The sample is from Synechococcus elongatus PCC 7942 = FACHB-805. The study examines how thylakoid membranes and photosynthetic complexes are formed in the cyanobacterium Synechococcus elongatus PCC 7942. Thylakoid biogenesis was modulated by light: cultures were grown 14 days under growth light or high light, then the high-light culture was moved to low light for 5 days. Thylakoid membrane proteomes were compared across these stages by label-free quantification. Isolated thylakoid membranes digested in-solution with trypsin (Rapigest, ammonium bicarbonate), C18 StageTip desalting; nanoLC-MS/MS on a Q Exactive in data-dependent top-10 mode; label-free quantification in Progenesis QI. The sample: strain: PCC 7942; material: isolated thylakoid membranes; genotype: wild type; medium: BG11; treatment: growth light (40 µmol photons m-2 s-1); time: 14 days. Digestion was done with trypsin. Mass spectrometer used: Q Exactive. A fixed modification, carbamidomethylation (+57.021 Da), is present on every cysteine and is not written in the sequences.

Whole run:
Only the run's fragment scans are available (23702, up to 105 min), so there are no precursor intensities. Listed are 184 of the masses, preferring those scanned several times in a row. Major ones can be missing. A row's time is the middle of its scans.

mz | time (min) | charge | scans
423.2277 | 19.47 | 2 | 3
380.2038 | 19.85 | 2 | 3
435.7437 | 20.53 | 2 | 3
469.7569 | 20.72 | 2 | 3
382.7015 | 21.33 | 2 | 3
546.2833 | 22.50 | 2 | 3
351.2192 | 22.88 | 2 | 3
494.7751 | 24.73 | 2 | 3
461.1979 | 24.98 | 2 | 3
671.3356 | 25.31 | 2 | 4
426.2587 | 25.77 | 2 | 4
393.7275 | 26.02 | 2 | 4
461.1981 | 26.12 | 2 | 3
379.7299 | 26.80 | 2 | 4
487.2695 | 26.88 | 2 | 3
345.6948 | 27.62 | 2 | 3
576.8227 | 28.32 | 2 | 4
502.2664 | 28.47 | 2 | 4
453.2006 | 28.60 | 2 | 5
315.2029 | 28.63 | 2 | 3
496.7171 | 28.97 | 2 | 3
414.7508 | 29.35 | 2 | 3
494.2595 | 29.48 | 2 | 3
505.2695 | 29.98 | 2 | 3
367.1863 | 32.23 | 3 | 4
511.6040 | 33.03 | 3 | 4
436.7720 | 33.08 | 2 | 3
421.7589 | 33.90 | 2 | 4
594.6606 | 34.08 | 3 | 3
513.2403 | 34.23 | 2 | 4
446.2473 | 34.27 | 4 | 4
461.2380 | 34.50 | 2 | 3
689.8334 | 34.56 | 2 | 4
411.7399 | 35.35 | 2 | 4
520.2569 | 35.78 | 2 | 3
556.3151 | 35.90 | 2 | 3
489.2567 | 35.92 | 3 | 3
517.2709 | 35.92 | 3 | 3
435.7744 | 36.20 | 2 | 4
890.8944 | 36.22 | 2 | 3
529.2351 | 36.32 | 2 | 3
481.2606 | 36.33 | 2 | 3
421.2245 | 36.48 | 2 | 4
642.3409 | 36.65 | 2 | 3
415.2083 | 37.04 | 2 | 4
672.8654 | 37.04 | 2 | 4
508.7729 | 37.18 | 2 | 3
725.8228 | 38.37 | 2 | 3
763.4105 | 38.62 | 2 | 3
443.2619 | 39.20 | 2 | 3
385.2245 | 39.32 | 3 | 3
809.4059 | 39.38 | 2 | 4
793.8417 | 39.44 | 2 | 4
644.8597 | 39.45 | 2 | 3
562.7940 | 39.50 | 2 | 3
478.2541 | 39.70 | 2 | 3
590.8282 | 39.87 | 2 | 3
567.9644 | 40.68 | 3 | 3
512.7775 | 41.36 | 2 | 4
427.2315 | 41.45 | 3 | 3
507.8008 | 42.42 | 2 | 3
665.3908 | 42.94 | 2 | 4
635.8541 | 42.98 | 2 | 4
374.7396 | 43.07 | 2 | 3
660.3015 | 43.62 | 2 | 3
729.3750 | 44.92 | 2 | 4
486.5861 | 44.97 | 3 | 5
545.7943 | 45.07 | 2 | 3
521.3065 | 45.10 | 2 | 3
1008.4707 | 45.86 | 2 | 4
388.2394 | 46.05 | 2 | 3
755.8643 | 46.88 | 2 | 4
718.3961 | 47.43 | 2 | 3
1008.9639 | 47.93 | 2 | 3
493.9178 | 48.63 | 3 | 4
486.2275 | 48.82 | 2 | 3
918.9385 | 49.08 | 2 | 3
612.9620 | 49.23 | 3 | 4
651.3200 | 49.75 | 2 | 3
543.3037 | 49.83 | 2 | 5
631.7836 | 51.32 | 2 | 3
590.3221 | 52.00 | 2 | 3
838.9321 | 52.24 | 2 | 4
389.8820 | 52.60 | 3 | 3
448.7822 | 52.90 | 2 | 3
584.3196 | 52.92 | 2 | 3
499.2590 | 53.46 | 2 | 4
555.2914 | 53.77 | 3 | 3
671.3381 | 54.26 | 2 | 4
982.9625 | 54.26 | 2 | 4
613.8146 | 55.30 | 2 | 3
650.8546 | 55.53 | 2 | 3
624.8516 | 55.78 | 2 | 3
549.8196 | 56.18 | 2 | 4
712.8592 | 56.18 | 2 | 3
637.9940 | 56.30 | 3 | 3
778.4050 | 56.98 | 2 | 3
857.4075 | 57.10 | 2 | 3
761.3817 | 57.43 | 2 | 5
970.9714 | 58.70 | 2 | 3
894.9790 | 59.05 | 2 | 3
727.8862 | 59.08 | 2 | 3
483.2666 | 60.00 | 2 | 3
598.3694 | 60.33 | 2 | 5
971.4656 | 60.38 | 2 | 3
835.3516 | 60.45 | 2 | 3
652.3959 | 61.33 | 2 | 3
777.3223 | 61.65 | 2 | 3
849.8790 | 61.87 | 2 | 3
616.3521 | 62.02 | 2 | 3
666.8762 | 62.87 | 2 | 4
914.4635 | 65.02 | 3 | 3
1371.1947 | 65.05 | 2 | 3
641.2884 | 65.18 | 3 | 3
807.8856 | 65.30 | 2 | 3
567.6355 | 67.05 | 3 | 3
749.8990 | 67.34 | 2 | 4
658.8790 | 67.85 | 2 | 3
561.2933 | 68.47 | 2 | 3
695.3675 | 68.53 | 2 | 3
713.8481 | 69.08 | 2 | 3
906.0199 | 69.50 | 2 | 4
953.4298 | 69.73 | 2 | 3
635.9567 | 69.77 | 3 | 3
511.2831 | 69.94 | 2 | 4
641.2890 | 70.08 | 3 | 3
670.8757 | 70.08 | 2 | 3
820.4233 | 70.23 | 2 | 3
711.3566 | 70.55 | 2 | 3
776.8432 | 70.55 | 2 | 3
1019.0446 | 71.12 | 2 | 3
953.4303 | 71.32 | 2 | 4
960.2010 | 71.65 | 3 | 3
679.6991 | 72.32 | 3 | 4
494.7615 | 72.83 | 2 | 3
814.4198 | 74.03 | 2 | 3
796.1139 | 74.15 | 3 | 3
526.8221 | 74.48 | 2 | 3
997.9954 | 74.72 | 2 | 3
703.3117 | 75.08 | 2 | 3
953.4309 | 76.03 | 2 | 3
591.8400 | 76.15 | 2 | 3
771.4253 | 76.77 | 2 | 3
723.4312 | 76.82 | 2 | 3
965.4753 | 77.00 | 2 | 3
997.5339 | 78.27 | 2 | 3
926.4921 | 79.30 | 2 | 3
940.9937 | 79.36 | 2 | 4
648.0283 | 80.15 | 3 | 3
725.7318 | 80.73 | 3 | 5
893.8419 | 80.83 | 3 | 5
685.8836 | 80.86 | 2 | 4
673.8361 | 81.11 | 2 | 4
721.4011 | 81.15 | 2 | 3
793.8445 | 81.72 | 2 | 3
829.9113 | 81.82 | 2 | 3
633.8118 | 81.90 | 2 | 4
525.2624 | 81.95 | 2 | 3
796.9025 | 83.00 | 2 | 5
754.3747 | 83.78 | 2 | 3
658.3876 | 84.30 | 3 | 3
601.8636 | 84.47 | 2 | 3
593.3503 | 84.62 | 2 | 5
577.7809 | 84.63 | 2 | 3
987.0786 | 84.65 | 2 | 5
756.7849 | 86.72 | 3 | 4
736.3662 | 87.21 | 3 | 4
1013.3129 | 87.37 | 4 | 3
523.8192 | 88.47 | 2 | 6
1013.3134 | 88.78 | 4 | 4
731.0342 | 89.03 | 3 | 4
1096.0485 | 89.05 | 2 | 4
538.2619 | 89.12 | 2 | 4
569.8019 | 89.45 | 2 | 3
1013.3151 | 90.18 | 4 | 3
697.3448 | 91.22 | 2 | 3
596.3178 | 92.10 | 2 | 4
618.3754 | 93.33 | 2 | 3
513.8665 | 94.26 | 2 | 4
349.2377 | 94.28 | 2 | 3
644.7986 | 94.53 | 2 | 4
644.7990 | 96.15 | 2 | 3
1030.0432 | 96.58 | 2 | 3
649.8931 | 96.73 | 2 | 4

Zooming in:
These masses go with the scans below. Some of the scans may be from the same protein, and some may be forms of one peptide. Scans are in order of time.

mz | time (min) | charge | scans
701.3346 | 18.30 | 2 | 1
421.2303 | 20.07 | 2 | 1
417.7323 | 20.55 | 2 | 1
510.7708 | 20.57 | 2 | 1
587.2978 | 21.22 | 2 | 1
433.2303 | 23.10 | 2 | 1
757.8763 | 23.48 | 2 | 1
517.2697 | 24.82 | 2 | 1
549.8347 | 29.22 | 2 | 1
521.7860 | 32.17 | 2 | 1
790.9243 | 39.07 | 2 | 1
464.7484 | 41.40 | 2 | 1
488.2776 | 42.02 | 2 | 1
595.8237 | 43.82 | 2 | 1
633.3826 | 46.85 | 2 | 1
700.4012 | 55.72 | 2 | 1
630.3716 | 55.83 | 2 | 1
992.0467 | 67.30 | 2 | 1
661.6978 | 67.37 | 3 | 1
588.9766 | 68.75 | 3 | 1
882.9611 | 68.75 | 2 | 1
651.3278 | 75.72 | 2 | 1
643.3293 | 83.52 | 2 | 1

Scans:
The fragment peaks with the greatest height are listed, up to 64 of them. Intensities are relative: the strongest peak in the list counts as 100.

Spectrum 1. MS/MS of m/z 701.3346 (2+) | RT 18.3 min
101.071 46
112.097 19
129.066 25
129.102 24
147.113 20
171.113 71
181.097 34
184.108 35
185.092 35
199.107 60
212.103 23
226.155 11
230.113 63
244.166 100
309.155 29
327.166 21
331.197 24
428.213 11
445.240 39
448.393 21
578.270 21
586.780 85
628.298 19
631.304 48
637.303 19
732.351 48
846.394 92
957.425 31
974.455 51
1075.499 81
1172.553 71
Assigned peaks:
y1 147.11
y2 244.17
y3 331.20
y4 445.24
y6 631.30
y7 732.35
y8 846.39
y9 974.46
y10 1075.50
y11 1172.55
y11++ 586.78
y12++ 637.30
b2 129.07
b3 230.11
b4 327.17
b5 428.21
b10 957.43
y1-H2O 129.10
y2-H2O 226.16
y11-NH3++ 578.27
y12-H2O++ 628.30
b3-H2O 212.10
b4-H2O 309.16
a2 101.07
internal-TP-CO 171.11
internal-TP-H2O 181.10
internal-SP 185.09
internal-TP 199.11
Likeliest peptide: GATPTQNTGENSPK, near certain, 99%

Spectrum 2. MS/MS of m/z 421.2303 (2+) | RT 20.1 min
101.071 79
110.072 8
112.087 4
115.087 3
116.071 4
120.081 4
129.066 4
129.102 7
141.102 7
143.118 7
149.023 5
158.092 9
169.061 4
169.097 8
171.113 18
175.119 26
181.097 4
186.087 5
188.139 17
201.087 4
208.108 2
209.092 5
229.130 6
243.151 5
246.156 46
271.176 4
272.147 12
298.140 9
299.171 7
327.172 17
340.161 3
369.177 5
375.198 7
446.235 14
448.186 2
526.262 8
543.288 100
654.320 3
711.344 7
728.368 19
Assigned peaks:
y1 175.12
y2 246.16
y3 375.20
y4 446.24
y5 543.29
y5++ 272.15
y7 728.37
b2 171.11
b3 299.17
y1-NH3 158.09
y2-NH3 229.13
y5-NH3 526.26
y6-NH3 654.32
y6-H2O++ 327.17
y7-NH3 711.34
a2 143.12
a3 271.18
internal-PA-CO 141.10
internal-PA 169.10
internal-GQ 186.09
internal-AE 201.09
internal-PAE 298.14
internal-PAEA 369.18
imm(Q) 101.07
imm(R-NH3) 112.09
Likeliest peptide: LGQPAEAR, near certain, 99%

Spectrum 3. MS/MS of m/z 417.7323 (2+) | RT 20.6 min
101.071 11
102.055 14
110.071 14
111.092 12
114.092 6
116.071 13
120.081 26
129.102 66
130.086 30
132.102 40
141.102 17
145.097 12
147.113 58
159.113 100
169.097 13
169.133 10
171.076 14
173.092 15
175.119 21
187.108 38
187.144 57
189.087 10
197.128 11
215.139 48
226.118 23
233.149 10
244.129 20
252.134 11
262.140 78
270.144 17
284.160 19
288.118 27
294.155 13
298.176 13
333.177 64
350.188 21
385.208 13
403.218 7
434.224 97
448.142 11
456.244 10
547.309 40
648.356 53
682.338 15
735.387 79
Assigned peaks:
y1 147.11
y2 262.14
y3 333.18
y4 434.22
y5 547.31
y6 648.36
y7 735.39
b2 187.11
y1-H2O 129.10
y1-NH3 130.09
y2-H2O 244.13
b2-H2O 169.10
b3-H2O 270.14
a2 159.11
internal-TA-CO 145.10
internal-ST-H2O 171.08
internal-TA 173.09
internal-TL-CO 187.14
internal-ST 189.09
internal-TL-H2O 197.13
internal-TL 215.14
internal-TAD 288.12
internal-STLT 403.22
Likeliest peptide: VSTLTADK, near certain, 99%

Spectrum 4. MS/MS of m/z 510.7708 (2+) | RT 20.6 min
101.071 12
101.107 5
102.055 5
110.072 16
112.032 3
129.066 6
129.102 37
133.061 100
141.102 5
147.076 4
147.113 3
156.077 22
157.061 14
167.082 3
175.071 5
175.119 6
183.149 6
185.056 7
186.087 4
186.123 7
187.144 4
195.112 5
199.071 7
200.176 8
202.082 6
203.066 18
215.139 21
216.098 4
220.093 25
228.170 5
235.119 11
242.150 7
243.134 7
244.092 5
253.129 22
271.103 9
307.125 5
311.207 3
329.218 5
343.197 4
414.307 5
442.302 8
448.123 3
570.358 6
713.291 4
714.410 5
Assigned peaks:
y1 133.06
y2 220.09
y3 307.13
b2 228.17
b3 329.22
b4 442.30
b5 570.36
b7 714.41
y2-H2O 202.08
y2-NH3 203.07
b3-H2O 311.21
a1 101.11
a2 200.18
a4 414.31
internal-SS-CO 147.08
internal-SS-H2O 157.06
internal-SS 175.07
internal-QG 186.09
internal-TL-CO 187.14
internal-TL 215.14
internal-LQ 242.15
internal-TLQ 343.20
imm(Q) 101.07
Likeliest peptide: KVTLQGSSSN, near certain, 99%

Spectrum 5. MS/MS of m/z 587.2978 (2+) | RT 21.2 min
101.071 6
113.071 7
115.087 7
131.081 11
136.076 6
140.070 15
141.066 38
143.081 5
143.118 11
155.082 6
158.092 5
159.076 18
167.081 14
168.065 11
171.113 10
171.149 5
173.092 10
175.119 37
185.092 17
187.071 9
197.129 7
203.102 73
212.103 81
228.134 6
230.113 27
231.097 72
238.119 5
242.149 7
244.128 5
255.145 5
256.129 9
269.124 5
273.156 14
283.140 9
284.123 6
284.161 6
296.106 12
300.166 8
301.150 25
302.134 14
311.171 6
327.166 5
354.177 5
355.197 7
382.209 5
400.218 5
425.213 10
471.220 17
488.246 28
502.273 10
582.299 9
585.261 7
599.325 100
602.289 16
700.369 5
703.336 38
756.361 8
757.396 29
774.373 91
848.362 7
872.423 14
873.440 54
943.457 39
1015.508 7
Assigned peaks:
y1 175.12
y4 488.25
y5 602.29
y6 703.34
y7 774.37
y8 873.44
y10 1015.51
b2 159.08
b3 230.11
b4 301.15
b5 400.22
y1-NH3 158.09
y4-NH3 471.22
y5-NH3 585.26
y7-H2O 756.36
b2-H2O 141.07
b3-H2O 212.10
b4-H2O 283.14
b5-H2O 382.21
a2 131.08
a4 273.16
internal-AA-CO 115.09
internal-AA 143.08
internal-AV-CO 143.12
internal-TA-H2O 155.08
internal-PS-H2O 167.08
internal-AV 171.11
internal-TA 173.09
internal-PS 185.09
internal-AAV 242.15
internal-TAA 244.13
Likeliest peptide: GTAAVATNPSER, near certain, 99%

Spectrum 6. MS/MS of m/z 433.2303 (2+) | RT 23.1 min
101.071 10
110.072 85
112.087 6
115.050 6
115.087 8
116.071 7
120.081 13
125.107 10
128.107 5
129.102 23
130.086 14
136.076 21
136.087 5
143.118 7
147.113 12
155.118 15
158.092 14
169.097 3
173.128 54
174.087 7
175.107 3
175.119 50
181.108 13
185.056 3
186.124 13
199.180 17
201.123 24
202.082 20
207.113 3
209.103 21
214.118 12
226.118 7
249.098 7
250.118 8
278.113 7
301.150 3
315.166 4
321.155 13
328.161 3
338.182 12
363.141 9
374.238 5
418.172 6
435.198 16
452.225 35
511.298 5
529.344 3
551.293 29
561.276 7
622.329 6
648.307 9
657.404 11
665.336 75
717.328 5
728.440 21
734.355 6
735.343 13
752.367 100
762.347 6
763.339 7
Assigned peaks:
y1 175.12
y2 338.18
y3 452.23
y4 551.29
y5 665.34
y6 752.37
b2 201.12
b3 315.17
y1-NH3 158.09
y2-NH3 321.16
y3-NH3 435.20
y5-NH3 648.31
y6-H2O 734.36
y6-NH3 735.34
a2 173.13
internal-SN-CO 174.09
internal-NV-CO 186.12
internal-SN 202.08
internal-NV 214.12
internal-NY-CO 250.12
internal-NY 278.11
internal-SNV 301.15
internal-NVN 328.16
imm(R-NH3) 112.09
imm(Y) 136.08
Likeliest peptide: LSNVNYR, near certain, 99%

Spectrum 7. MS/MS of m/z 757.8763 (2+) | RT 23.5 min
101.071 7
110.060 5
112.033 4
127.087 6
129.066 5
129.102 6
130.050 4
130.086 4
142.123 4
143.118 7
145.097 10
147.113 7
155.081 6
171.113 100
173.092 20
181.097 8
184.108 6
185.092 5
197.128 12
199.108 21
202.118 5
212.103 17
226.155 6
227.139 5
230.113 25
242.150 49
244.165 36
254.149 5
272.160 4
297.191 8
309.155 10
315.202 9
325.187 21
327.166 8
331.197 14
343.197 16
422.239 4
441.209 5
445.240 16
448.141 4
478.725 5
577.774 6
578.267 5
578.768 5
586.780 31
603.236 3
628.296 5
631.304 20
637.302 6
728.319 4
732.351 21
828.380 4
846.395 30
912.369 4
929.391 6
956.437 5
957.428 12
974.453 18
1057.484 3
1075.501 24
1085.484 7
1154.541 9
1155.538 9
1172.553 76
Against scan 1, this peptide measures about 113.08 Da heavier. The peaks in common include that scan's y6, y7, y8, y9, y10, y11, y11++ and y12++. Moved by the same mass: scan 1's b2 to 242.15 (b3 here), b3 to 343.20 (b4 here).
Assigned peaks:
y1 147.11
y2 244.17
y3 331.20
y4 445.24
y6 631.30
y7 732.35
y8 846.40
y9 974.45
y10 1075.50
y11 1172.55
y11++ 586.78
y12++ 637.30
b2 171.11
b3 242.15
b4 343.20
y1-H2O 129.10
y1-NH3 130.09
y2-H2O 226.16
y2-NH3 227.14
y8-H2O 828.38
y9-H2O 956.44
y9-NH3 957.43
y9-H2O++ 478.73
y10-H2O 1057.48
y11-H2O 1154.54
y11-H2O++ 577.77
y11-NH3++ 578.27
y12-H2O++ 628.30
b4-H2O 325.19
b5-H2O 422.24
a2 143.12
a4 315.20
internal-GA 129.07
internal-AT-CO 145.10
internal-AT-H2O 155.08
internal-AT 173.09
internal-TP-H2O 181.10
internal-SP 185.09
internal-TP 199.11
internal-TQ-CO 202.12
internal-TQ-H2O 212.10
internal-TQ 230.11
internal-PTQ-H2O 309.16
internal-PTQ 327.17
internal-PTQN 441.21
imm(Q) 101.07
y11-NH3++ isotope 578.77
y11-H2O isotope 1155.54
Likeliest peptide: LGATPTQNTGENSPK, near certain, 99%

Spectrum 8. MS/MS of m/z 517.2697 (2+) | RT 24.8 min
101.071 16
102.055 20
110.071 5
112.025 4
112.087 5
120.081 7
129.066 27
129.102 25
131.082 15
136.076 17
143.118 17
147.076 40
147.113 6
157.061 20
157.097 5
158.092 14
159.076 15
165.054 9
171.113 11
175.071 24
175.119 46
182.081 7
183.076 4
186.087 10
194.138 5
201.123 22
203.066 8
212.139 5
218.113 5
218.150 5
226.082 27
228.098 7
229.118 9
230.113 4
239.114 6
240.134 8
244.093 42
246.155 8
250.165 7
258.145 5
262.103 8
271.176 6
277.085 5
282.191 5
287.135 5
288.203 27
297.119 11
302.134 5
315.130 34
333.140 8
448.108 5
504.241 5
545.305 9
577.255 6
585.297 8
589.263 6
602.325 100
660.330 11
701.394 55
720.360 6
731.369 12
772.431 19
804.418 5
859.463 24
Assigned peaks:
y1 175.12
y2 288.20
y4 545.31
y5 602.33
y6 701.39
y7 772.43
y8 859.46
b2 175.07
b3 262.10
b4 333.14
y1-NH3 158.09
y2-NH3 271.18
y5-NH3 585.30
b2-H2O 157.06
b3-H2O 244.09
b4-H2O 315.13
a2 147.08
internal-VG-CO 129.10
internal-SA-CO 131.08
internal-AV-CO 143.12
internal-VG 157.10
internal-SA 159.08
internal-AV 171.11
internal-GQ 186.09
internal-SAV-H2O 240.13
internal-SAV 258.15
imm(Q) 101.07
imm(E) 102.06
imm(R-NH3) 112.09
Likeliest peptide: SSSAVGQELR, near certain, 99%

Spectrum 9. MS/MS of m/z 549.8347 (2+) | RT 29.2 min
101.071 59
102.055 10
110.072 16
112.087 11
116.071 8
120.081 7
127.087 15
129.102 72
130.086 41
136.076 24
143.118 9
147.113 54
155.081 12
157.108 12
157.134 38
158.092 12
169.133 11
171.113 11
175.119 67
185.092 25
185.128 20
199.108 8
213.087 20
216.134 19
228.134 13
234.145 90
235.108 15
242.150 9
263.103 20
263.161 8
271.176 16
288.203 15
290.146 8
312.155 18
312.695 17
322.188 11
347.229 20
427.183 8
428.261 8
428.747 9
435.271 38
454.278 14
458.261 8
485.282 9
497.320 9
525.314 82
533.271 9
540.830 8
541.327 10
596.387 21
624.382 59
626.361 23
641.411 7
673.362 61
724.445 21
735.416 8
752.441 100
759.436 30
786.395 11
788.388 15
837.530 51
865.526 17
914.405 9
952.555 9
Assigned peaks:
y1 147.11
y2 234.15
y3 347.23
b4 454.28
b5 525.31
b5++ 263.16
b6 624.38
b6++ 312.70
b7 752.44
b8 865.53
b9 952.56
y1-H2O 129.10
y1-NH3 130.09
y2-H2O 216.13
y4-NH3 458.26
b7-NH3 735.42
a5 497.32
a6 596.39
a7 724.45
a8 837.53
precursor-H2O++ 540.83
precursor-NH3++ 541.33
imm(Q) 101.07
imm(R-NH3) 112.09
Likeliest peptide: RTPVAVQISK, near certain, 99%

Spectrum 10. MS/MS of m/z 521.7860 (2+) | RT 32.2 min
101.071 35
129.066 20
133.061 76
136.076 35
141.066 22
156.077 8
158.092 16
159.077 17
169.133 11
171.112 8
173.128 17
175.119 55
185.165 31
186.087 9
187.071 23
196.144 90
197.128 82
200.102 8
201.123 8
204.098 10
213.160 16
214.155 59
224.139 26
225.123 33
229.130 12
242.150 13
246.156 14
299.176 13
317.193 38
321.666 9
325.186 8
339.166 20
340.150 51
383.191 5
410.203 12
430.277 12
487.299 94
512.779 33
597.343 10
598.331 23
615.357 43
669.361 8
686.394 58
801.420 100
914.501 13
Assigned peaks:
y1 175.12
y2 246.16
y3 317.19
y4 430.28
y5 487.30
y6 615.36
y7 686.39
y8 801.42
y9 914.50
b2 242.15
y1-NH3 158.09
y2-NH3 229.13
y6-NH3 598.33
y7-NH3 669.36
b2-H2O 224.14
b2-NH3 225.12
b3-H2O 339.17
b3-NH3 340.15
b4-H2O 410.20
a1 101.07
a2 214.16
precursor-H2O++ 512.78
internal-DA-CO 159.08
internal-GL 171.11
internal-QG 186.09
internal-DA 187.07
internal-AQ 200.10
Likeliest peptide: QLDAQGLAAR, near certain, 99%

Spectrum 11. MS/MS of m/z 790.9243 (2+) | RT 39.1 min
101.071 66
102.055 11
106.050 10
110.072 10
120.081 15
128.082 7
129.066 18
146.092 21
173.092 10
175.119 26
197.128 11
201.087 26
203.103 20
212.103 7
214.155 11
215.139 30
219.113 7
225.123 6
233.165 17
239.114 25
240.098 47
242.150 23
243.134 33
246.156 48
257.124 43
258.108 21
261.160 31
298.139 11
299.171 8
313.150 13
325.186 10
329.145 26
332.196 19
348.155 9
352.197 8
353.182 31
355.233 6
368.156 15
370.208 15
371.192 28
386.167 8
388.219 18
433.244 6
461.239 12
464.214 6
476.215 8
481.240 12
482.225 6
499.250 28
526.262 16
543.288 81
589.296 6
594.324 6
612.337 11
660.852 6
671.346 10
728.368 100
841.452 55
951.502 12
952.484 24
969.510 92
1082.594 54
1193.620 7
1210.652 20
Against scan 2, this peptide measures about 739.39 Da heavier. Shared peaks include that scan's y1, y2, y5 and y7.
Assigned peaks:
y1 175.12
y2 246.16
y5 543.29
y6 671.35
y7 728.37
y8 841.45
y9 969.51
y10 1082.59
y11 1210.65
b2 243.13
b3 371.19
b4 499.25
b5 612.34
y5-NH3 526.26
y9-H2O 951.50
y9-NH3 952.48
y11-NH3 1193.62
y12-H2O++ 660.85
b2-H2O 225.12
b3-H2O 353.18
b4-H2O 481.24
b4-NH3 482.23
b5-H2O 594.32
a2 215.14
internal-AE-CO 173.09
internal-AE 201.09
internal-QI-CO 214.16
internal-EQ-H2O 240.10
internal-QI 242.15
internal-QQ 257.12
internal-EQ 258.11
internal-PAE 298.14
internal-QLG 299.17
internal-IQL 355.23
internal-EQQ-H2O 368.16
internal-QQI 370.21
internal-EQQ 386.17
imm(Q) 101.07
imm(E) 102.06
Likeliest peptide: LEQQIQLGQPAEAR, near certain, 98%

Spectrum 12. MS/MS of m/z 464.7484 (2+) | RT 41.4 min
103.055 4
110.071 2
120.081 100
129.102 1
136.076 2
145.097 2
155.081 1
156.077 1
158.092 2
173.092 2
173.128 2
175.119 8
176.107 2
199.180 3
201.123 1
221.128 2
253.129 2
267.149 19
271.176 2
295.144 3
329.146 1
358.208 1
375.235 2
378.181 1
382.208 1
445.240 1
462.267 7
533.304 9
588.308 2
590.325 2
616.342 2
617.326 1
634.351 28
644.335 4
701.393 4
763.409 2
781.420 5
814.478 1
Assigned peaks:
y1 175.12
y3 375.24
y4 462.27
y5 533.30
y6 634.35
y7 781.42
b2 295.14
y1-NH3 158.09
y2-NH3 271.18
y3-NH3 358.21
y4-NH3 445.24
y6-H2O 616.34
y6-NH3 617.33
y7-H2O 763.41
y7-H2O++ 382.21
b3-H2O 378.18
a2 267.15
internal-TA-CO 145.10
internal-TA-H2O 155.08
internal-TA 173.09
internal-SL-CO 173.13
internal-SL 201.12
imm(F) 120.08
Likeliest peptide: FFTASSLR, near certain, 99%

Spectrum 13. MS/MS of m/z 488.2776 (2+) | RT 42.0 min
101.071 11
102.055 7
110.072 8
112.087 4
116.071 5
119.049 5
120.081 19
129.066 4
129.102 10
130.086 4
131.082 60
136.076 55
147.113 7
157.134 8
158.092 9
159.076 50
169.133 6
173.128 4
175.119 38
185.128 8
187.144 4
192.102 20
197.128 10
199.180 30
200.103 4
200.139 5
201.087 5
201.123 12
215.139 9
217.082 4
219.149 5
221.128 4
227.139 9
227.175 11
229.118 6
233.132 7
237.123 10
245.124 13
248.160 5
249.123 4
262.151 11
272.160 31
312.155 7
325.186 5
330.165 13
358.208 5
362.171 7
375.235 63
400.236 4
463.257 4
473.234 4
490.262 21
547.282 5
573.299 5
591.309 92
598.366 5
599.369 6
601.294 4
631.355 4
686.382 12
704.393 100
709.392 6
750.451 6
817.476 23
Assigned peaks:
y1 175.12
y2 262.15
y3 375.24
y4 490.26
y5 591.31
y6 704.39
y7 817.48
b2 159.08
b3 272.16
y1-NH3 158.09
y2-NH3 245.12
y3-NH3 358.21
y4-NH3 473.23
y4-NH3++ 237.12
y5-H2O 573.30
y6-H2O 686.38
y7-H2O++ 400.24
a2 131.08
internal-AI-CO 157.13
internal-LS-CO 173.13
internal-AI 185.13
internal-LT-CO 187.14
internal-LT-H2O 197.13
internal-IL-CO 199.18
internal-LS 201.12
internal-LT 215.14
internal-TD 217.08
internal-IL 227.18
internal-DL 229.12
internal-LTD-H2O 312.16
internal-LTD 330.17
imm(R-NH3) 112.09
Likeliest peptide: SAILTDLSR, near certain, 99%

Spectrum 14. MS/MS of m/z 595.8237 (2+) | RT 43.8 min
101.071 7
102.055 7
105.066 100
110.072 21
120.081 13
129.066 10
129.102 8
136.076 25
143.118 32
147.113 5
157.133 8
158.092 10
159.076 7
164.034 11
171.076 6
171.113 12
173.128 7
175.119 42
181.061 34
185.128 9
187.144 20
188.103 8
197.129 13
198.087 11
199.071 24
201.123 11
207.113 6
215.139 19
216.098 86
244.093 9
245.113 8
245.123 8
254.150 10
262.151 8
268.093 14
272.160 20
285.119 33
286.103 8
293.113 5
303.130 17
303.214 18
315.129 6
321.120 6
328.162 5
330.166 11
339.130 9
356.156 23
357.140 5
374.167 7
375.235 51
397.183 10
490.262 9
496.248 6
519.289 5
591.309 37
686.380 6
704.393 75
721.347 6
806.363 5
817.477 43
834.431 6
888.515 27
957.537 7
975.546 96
Relative to scan 13, the neutral mass is about 215.09 Da heavier. Recurring here: that scan's y1, y2, y3, y4, y5, y6 and y7. Moved by the same mass: that scan's b2 to 374.17 (b4 here).
Assigned peaks:
y1 175.12
y2 262.15
y3 375.24
y4 490.26
y5 591.31
y6 704.39
y7 817.48
y8 888.52
y9 975.55
b2 216.10
b3 303.13
b4 374.17
y1-NH3 158.09
y2-NH3 245.12
y6-H2O 686.38
y9-H2O 957.54
b2-H2O 198.09
b2-NH3 199.07
b3-H2O 285.12
b3-NH3 286.10
b4-H2O 356.16
b4-NH3 357.14
a2 188.10
internal-AI-CO 157.13
internal-SA 159.08
internal-LS-CO 173.13
internal-AI 185.13
internal-LT-CO 187.14
internal-LT-H2O 197.13
internal-LS 201.12
internal-LT 215.14
internal-SAI-H2O 254.15
internal-SAI 272.16
internal-LTD 330.17
imm(Q) 101.07
Likeliest peptide: SQSAILTDLSR, near certain, 99%

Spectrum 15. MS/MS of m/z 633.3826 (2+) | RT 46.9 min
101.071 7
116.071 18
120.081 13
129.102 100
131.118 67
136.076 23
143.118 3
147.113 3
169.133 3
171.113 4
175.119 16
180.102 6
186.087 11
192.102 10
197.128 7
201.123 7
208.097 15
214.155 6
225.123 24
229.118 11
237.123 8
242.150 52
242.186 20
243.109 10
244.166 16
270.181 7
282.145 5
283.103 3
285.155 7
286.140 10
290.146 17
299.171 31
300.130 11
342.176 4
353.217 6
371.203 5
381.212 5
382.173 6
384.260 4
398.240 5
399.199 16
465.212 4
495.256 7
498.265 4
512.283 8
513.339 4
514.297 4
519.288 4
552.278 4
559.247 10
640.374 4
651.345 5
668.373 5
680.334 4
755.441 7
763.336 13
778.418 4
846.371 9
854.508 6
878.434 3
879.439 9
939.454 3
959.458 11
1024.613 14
Assigned peaks:
y1 116.07
y2 244.17
y5 513.34
y7 755.44
y8 854.51
y10 1024.61
b2 242.15
b3 299.17
b2-NH3 225.12
b3-NH3 282.15
a2 214.16
internal-GLV 270.18
internal-QGV 285.16
internal-NQG 300.13
internal-VNQ 342.18
internal-QGLV 398.24
internal-VNQG 399.20
imm(Q) 101.07
Likeliest peptide: LQGLVNQGVLKP, near certain, 99%

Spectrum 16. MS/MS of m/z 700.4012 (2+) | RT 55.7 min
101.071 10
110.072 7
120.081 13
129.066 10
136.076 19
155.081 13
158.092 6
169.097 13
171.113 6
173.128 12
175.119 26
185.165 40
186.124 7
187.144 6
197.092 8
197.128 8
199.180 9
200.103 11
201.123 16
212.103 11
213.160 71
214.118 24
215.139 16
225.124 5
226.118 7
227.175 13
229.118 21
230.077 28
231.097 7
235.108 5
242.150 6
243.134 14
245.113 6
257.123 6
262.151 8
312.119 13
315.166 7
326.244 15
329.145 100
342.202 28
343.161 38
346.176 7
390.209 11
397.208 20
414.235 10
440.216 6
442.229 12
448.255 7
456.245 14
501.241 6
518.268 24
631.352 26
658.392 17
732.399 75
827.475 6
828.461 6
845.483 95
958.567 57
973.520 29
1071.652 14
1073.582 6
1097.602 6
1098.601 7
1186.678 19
Assigned peaks:
y1 175.12
y2 262.15
y3 390.21
y4 518.27
y5 631.35
y6 732.40
y7 845.48
y8 958.57
y9 1071.65
y10 1186.68
b2 214.12
b3 329.15
b4 442.23
y1-NH3 158.09
y4-NH3 501.24
y7-H2O 827.48
y7-NH3 828.46
b2-NH3 197.09
b3-NH3 312.12
a2 186.12
a4 414.24
internal-LT-CO 187.14
internal-LT-H2O 197.13
internal-LL-CO 199.18
internal-DL-CO 201.12
internal-LT 215.14
internal-LL 227.18
internal-DL 229.12
internal-ND 230.08
internal-LQ 242.15
internal-QQ 257.12
internal-DLL 342.20
internal-NDL 343.16
internal-NDLL 456.25
imm(Q) 101.07
Likeliest peptide: VNDLLLTLQQSR, near certain, 99%

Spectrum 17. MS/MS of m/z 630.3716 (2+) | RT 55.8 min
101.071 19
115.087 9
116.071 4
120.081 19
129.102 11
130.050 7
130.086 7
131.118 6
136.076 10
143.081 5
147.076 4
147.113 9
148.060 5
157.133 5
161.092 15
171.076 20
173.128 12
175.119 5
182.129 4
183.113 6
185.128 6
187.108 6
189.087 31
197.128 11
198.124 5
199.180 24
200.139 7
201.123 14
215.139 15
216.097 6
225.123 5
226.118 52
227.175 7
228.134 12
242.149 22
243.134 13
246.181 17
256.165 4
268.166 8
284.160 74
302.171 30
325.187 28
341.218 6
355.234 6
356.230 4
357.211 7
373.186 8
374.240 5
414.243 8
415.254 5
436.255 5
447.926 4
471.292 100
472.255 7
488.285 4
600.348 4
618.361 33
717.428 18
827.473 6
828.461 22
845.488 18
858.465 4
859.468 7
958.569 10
Assigned peaks:
y1 147.11
y2 246.18
y3 374.24
y4 471.29
y5 618.36
y6 717.43
y7 845.49
y8 958.57
b2 189.09
b3 302.17
b4 415.25
y1-H2O 129.10
y1-NH3 130.09
y3-H2O 356.23
y3-NH3 357.21
y7-NH3 828.46
b2-H2O 171.08
b3-H2O 284.16
a2 161.09
internal-SL-CO 173.13
internal-SL-H2O 183.11
internal-PQ-CO 198.12
internal-LI-CO 199.18
internal-QV-CO 200.14
internal-SL 201.12
internal-PQ 226.12
internal-LI 227.18
internal-QV 228.13
internal-IQ 242.15
internal-PQV 325.19
internal-IQV 341.22
internal-LIQ 355.23
internal-FPQ 373.19
internal-QVFP 472.26
internal-IQVF 488.29
imm(Q) 101.07
imm(F) 120.08
Likeliest peptide: TSLIQVFPQVK, near certain, 99%

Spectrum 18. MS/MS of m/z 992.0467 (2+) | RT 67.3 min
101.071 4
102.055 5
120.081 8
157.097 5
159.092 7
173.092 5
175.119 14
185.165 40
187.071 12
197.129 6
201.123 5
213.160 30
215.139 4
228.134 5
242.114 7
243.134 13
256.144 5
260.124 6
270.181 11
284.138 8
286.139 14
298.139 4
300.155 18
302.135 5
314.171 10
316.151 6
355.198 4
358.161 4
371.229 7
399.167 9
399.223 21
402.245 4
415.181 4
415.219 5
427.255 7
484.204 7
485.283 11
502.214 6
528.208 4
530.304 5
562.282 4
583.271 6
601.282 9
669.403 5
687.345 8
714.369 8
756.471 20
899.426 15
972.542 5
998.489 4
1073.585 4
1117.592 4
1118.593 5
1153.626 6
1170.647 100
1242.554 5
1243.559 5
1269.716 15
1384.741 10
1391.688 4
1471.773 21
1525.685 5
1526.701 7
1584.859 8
Assigned peaks:
y1 175.12
y3 402.25
y4 530.30
y6 756.47
y8 972.54
y9 1073.59
y10 1170.65
y11 1269.72
y12 1384.74
y13 1471.77
y14 1584.86
b2 213.16
b3 270.18
b4 399.22
b7 714.37
y10-NH3 1153.63
a2 185.17
a4 371.23
internal-VG 157.10
internal-GE 187.07
internal-VP 197.13
internal-LS 201.12
internal-EL-CO 215.14
internal-NL 228.13
internal-EL 243.13
internal-VGE 286.14
internal-LSD-H2O 298.14
internal-GEL 300.16
internal-SDV 302.14
internal-LSD 316.15
internal-PTTD 415.18
internal-LSDV 415.22
imm(Q) 101.07
imm(E) 102.06
Likeliest peptide: IVGELSDVPTTDLLQNLR, near certain, 99%

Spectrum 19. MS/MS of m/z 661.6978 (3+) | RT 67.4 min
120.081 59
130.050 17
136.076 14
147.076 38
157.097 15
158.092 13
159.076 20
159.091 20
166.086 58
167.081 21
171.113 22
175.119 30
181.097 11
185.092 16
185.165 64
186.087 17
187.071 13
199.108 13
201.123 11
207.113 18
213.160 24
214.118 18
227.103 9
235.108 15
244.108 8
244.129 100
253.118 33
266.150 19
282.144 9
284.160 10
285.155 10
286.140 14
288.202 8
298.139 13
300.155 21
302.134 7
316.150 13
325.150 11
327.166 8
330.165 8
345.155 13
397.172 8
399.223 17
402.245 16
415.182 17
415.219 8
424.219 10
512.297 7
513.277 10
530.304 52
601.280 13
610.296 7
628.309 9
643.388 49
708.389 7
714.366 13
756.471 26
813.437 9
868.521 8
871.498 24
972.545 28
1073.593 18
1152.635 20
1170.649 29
The same neutral mass as scan 18, at another charge and at about the same time. The peaks in common include scan 18's b7, y1, y3, y4, y6, y8, y9 and y10.
Assigned peaks:
y1 175.12
y2 288.20
y3 402.25
y4 530.30
y5 643.39
y6 756.47
y7 871.50
y8 972.55
y9 1073.59
y10 1170.65
b2 213.16
b4 399.22
b7 714.37
b8 813.44
y1-NH3 158.09
y4-H2O 512.30
y4-NH3 513.28
y10-H2O 1152.64
a2 185.17
internal-GEL-H2O 282.14
internal-VGE 286.14
internal-LSD-H2O 298.14
internal-GEL 300.16
internal-SDV 302.13
internal-LSD 316.15
internal-ELS 330.17
internal-PTTD 415.18
internal-LSDV 415.22
Likeliest peptide: IVGELSDVPTTDLLQNLR, near certain, 99%

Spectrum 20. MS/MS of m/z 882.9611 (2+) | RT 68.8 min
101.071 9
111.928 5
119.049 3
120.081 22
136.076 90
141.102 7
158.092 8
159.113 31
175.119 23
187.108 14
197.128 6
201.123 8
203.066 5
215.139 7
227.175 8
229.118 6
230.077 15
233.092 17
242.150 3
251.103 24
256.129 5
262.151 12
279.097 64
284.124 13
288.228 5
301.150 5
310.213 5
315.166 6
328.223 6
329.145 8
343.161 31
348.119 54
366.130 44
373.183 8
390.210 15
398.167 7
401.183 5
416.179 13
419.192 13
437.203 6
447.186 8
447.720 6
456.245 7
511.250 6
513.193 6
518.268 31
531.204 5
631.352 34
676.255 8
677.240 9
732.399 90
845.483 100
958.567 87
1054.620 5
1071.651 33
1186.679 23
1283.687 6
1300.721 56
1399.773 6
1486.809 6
Compared with scan 16, the neutral mass is about 365.12 Da heavier. Recurring here: that scan's y3, y4, y5, y6, y7, y8, y9 and y10.
Assigned peaks:
y1 175.12
y2 262.15
y3 390.21
y4 518.27
y5 631.35
y6 732.40
y7 845.48
y8 958.57
y9 1071.65
y10 1186.68
y11 1300.72
y13 1486.81
b2 279.10
b3 366.13
y1-NH3 158.09
y3-NH3 373.18
y9-NH3 1054.62
y11-NH3 1283.69
b3-H2O 348.12
b4-H2O 447.19
b6-H2O 676.26
b6-NH3 677.24
a2 251.10
internal-SV-CO 159.11
internal-SV 187.11
internal-LT-H2O 197.13
internal-DL-CO 201.12
internal-DS 203.07
internal-LT 215.14
internal-LL 227.18
internal-DL 229.12
internal-ND 230.08
internal-LQ 242.15
internal-SVN 301.15
internal-LLT-H2O 310.21
internal-LLT 328.22
internal-VND 329.15
internal-NDL 343.16
internal-DSVN 416.18
internal-NDLL 456.25
imm(Q) 101.07
imm(Y) 136.08
Likeliest peptide: YDSVNDLLLTLQQSR, near certain, 99%

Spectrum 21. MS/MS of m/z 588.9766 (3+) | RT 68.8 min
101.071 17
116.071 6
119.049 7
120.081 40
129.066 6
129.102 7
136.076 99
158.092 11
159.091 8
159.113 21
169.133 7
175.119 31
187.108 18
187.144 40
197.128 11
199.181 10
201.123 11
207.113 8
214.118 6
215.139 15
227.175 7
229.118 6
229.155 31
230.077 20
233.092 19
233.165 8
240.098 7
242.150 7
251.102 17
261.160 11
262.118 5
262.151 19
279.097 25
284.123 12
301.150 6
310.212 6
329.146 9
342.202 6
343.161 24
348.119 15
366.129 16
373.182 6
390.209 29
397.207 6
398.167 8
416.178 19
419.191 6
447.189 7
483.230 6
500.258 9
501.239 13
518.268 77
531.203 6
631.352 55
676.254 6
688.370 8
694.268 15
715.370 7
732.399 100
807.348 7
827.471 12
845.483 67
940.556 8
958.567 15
Same neutral mass as scan 20, at another charge and at about the same time. Recurring here: scan 20's y1, y2, y3, y4, y5, y6, y7 and y8.
Assigned peaks:
y1 175.12
y2 262.15
y3 390.21
y4 518.27
y5 631.35
y6 732.40
y7 845.48
y8 958.57
b2 279.10
b3 366.13
b6 694.27
b7 807.35
y1-NH3 158.09
y3-NH3 373.18
y4-H2O 500.26
y4-NH3 501.24
y6-NH3 715.37
y7-H2O 827.47
y8-H2O 940.56
b3-H2O 348.12
b4-H2O 447.19
b6-H2O 676.25
a2 251.10
internal-SV-CO 159.11
internal-SV 187.11
internal-LT-CO 187.14
internal-LT-H2O 197.13
internal-LL-CO 199.18
internal-DL-CO 201.12
internal-VN 214.12
internal-LT 215.14
internal-LL 227.18
internal-DL 229.12
internal-ND 230.08
internal-LQ 242.15
internal-SVN 301.15
internal-VND 329.15
internal-DLL 342.20
internal-NDL 343.16
internal-DSVN 416.18
imm(Q) 101.07
imm(Y) 136.08
Likeliest peptide: YDSVNDLLLTLQQSR, near certain, 99%

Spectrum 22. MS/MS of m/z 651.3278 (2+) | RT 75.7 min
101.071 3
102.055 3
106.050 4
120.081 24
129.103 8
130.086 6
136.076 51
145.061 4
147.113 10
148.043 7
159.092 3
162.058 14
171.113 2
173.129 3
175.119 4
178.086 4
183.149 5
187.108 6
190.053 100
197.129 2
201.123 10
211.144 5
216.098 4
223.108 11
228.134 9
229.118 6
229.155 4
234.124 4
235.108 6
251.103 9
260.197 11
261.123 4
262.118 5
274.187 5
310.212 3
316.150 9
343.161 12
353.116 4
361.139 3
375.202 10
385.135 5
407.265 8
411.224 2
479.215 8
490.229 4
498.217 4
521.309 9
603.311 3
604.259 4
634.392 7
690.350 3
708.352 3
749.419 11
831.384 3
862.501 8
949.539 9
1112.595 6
Assigned peaks:
y1 147.11
y2 260.20
y3 407.27
y4 521.31
y5 634.39
y6 749.42
y7 862.50
y8 949.54
y9 1112.60
b1 190.05
b2 353.12
y1-H2O 129.10
y1-NH3 130.09
b5-CH4SO 604.26
b7-CH4SO 831.38
a1 162.06
internal-SL-CO 173.13
internal-SL 201.12
internal-YS-CO 223.11
internal-IN 228.13
internal-LD 229.12
internal-NF-CO 234.12
internal-YS 251.10
internal-NF 262.12
internal-SLD 316.15
internal-DIN 343.16
internal-INF 375.20
internal-YSLD 479.22
internal-DINF 490.23
imm(F) 120.08
imm(Y) 136.08
Likeliest peptide: (ac)-M(ox)YSLDINFLK, near certain, 99%

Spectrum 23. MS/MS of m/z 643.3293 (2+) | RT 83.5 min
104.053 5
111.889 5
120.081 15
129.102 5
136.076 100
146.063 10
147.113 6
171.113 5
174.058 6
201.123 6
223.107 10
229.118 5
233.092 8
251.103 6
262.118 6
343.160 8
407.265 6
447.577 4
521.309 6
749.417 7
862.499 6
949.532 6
Relative to scan 22, this peptide measures about 16.00 Da lighter. The peaks in common include scan 22's y1, y3, y4, y6, y7 and y8. Moved by the same mass: scan 22's b1 to 174.06.
Assigned peaks:
y1 147.11
y3 407.27
y4 521.31
y6 749.42
y7 862.50
y8 949.53
b1 174.06
y1-H2O 129.10
a1 146.06
internal-SL 201.12
internal-YS-CO 223.11
internal-LD 229.12
internal-YS-H2O 233.09
internal-YS 251.10
internal-NF 262.12
internal-DIN 343.16
imm(M) 104.05
imm(F) 120.08
imm(Y) 136.08
Likeliest peptide: (ac)-MYSLDINFLK, near certain, 99%

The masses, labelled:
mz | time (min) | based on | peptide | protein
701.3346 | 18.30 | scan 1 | GATPTQNTGENSPK | Tfp pilus assembly protein PilN-like (Q31KD7)
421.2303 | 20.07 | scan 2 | LGQPAEAR | Tfp pilus assembly protein PilN-like (Q31KD7)
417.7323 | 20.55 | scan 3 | VSTLTADK | Tfp pilus assembly protein PilN-like (Q31KD7)
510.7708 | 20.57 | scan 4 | KVTLQGSSSN | Tfp pilus assembly protein PilN-like (Q31KD7)
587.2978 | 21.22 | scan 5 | GTAAVATNPSER | Tfp pilus assembly protein PilN-like (Q31KD7)
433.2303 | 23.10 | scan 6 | LSNVNYR | Tfp pilus assembly protein PilN-like (Q31KD7)
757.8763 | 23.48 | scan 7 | LGATPTQNTGENSPK | Tfp pilus assembly protein PilN-like (Q31KD7)
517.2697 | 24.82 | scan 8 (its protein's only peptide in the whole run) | SSSAVGQELR | Glycosyl transferase (Q31KV2) (rests on one peptide)
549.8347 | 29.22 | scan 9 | RTPVAVQISK | Tfp pilus assembly protein PilN-like (Q31KD7)
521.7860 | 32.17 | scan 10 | QLDAQGLAAR | Tfp pilus assembly protein PilN-like (Q31KD7)
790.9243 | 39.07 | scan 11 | LEQQIQLGQPAEAR | Tfp pilus assembly protein PilN-like (Q31KD7)
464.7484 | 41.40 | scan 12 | FFTASSLR | Tfp pilus assembly protein PilN-like (Q31KD7)
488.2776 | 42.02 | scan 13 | SAILTDLSR | Tfp pilus assembly protein PilN-like (Q31KD7)
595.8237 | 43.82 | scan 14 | SQSAILTDLSR | Tfp pilus assembly protein PilN-like (Q31KD7)
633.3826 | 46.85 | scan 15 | LQGLVNQGVLKP | Tfp pilus assembly protein PilN-like (Q31KD7)
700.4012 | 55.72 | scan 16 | VNDLLLTLQQSR | Tfp pilus assembly protein PilN-like (Q31KD7)
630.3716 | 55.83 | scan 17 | TSLIQVFPQVK | Tfp pilus assembly protein PilN-like (Q31KD7)
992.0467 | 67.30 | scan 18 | IVGELSDVPTTDLLQNLR | Tfp pilus assembly protein PilN-like (Q31KD7)
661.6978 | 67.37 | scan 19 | IVGELSDVPTTDLLQNLR | Tfp pilus assembly protein PilN-like (Q31KD7)
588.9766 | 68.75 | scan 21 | YDSVNDLLLTLQQSR | Tfp pilus assembly protein PilN-like (Q31KD7)
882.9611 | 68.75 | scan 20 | YDSVNDLLLTLQQSR | Tfp pilus assembly protein PilN-like (Q31KD7)
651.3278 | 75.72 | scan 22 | (ac)-M(ox)YSLDINFLK | Tfp pilus assembly protein PilN-like (Q31KD7)
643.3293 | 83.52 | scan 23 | (ac)-MYSLDINFLK | Tfp pilus assembly protein PilN-like (Q31KD7)

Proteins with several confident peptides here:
- Scans 1, 2, 3, 4, 5, 6, 7, 9, 10, 11, 12, 13, 14, 15, 16, 17, 18, 19, 20, 21, 22 and 23: 19 peptides of Tfp pilus assembly protein PilN-like (Synpcc7942_2452, Q31KD7). These scans cover residues 1-10, 23-34, 62-69, 72-85, 101-132, 139-171 and 177-238 of its 238 residues.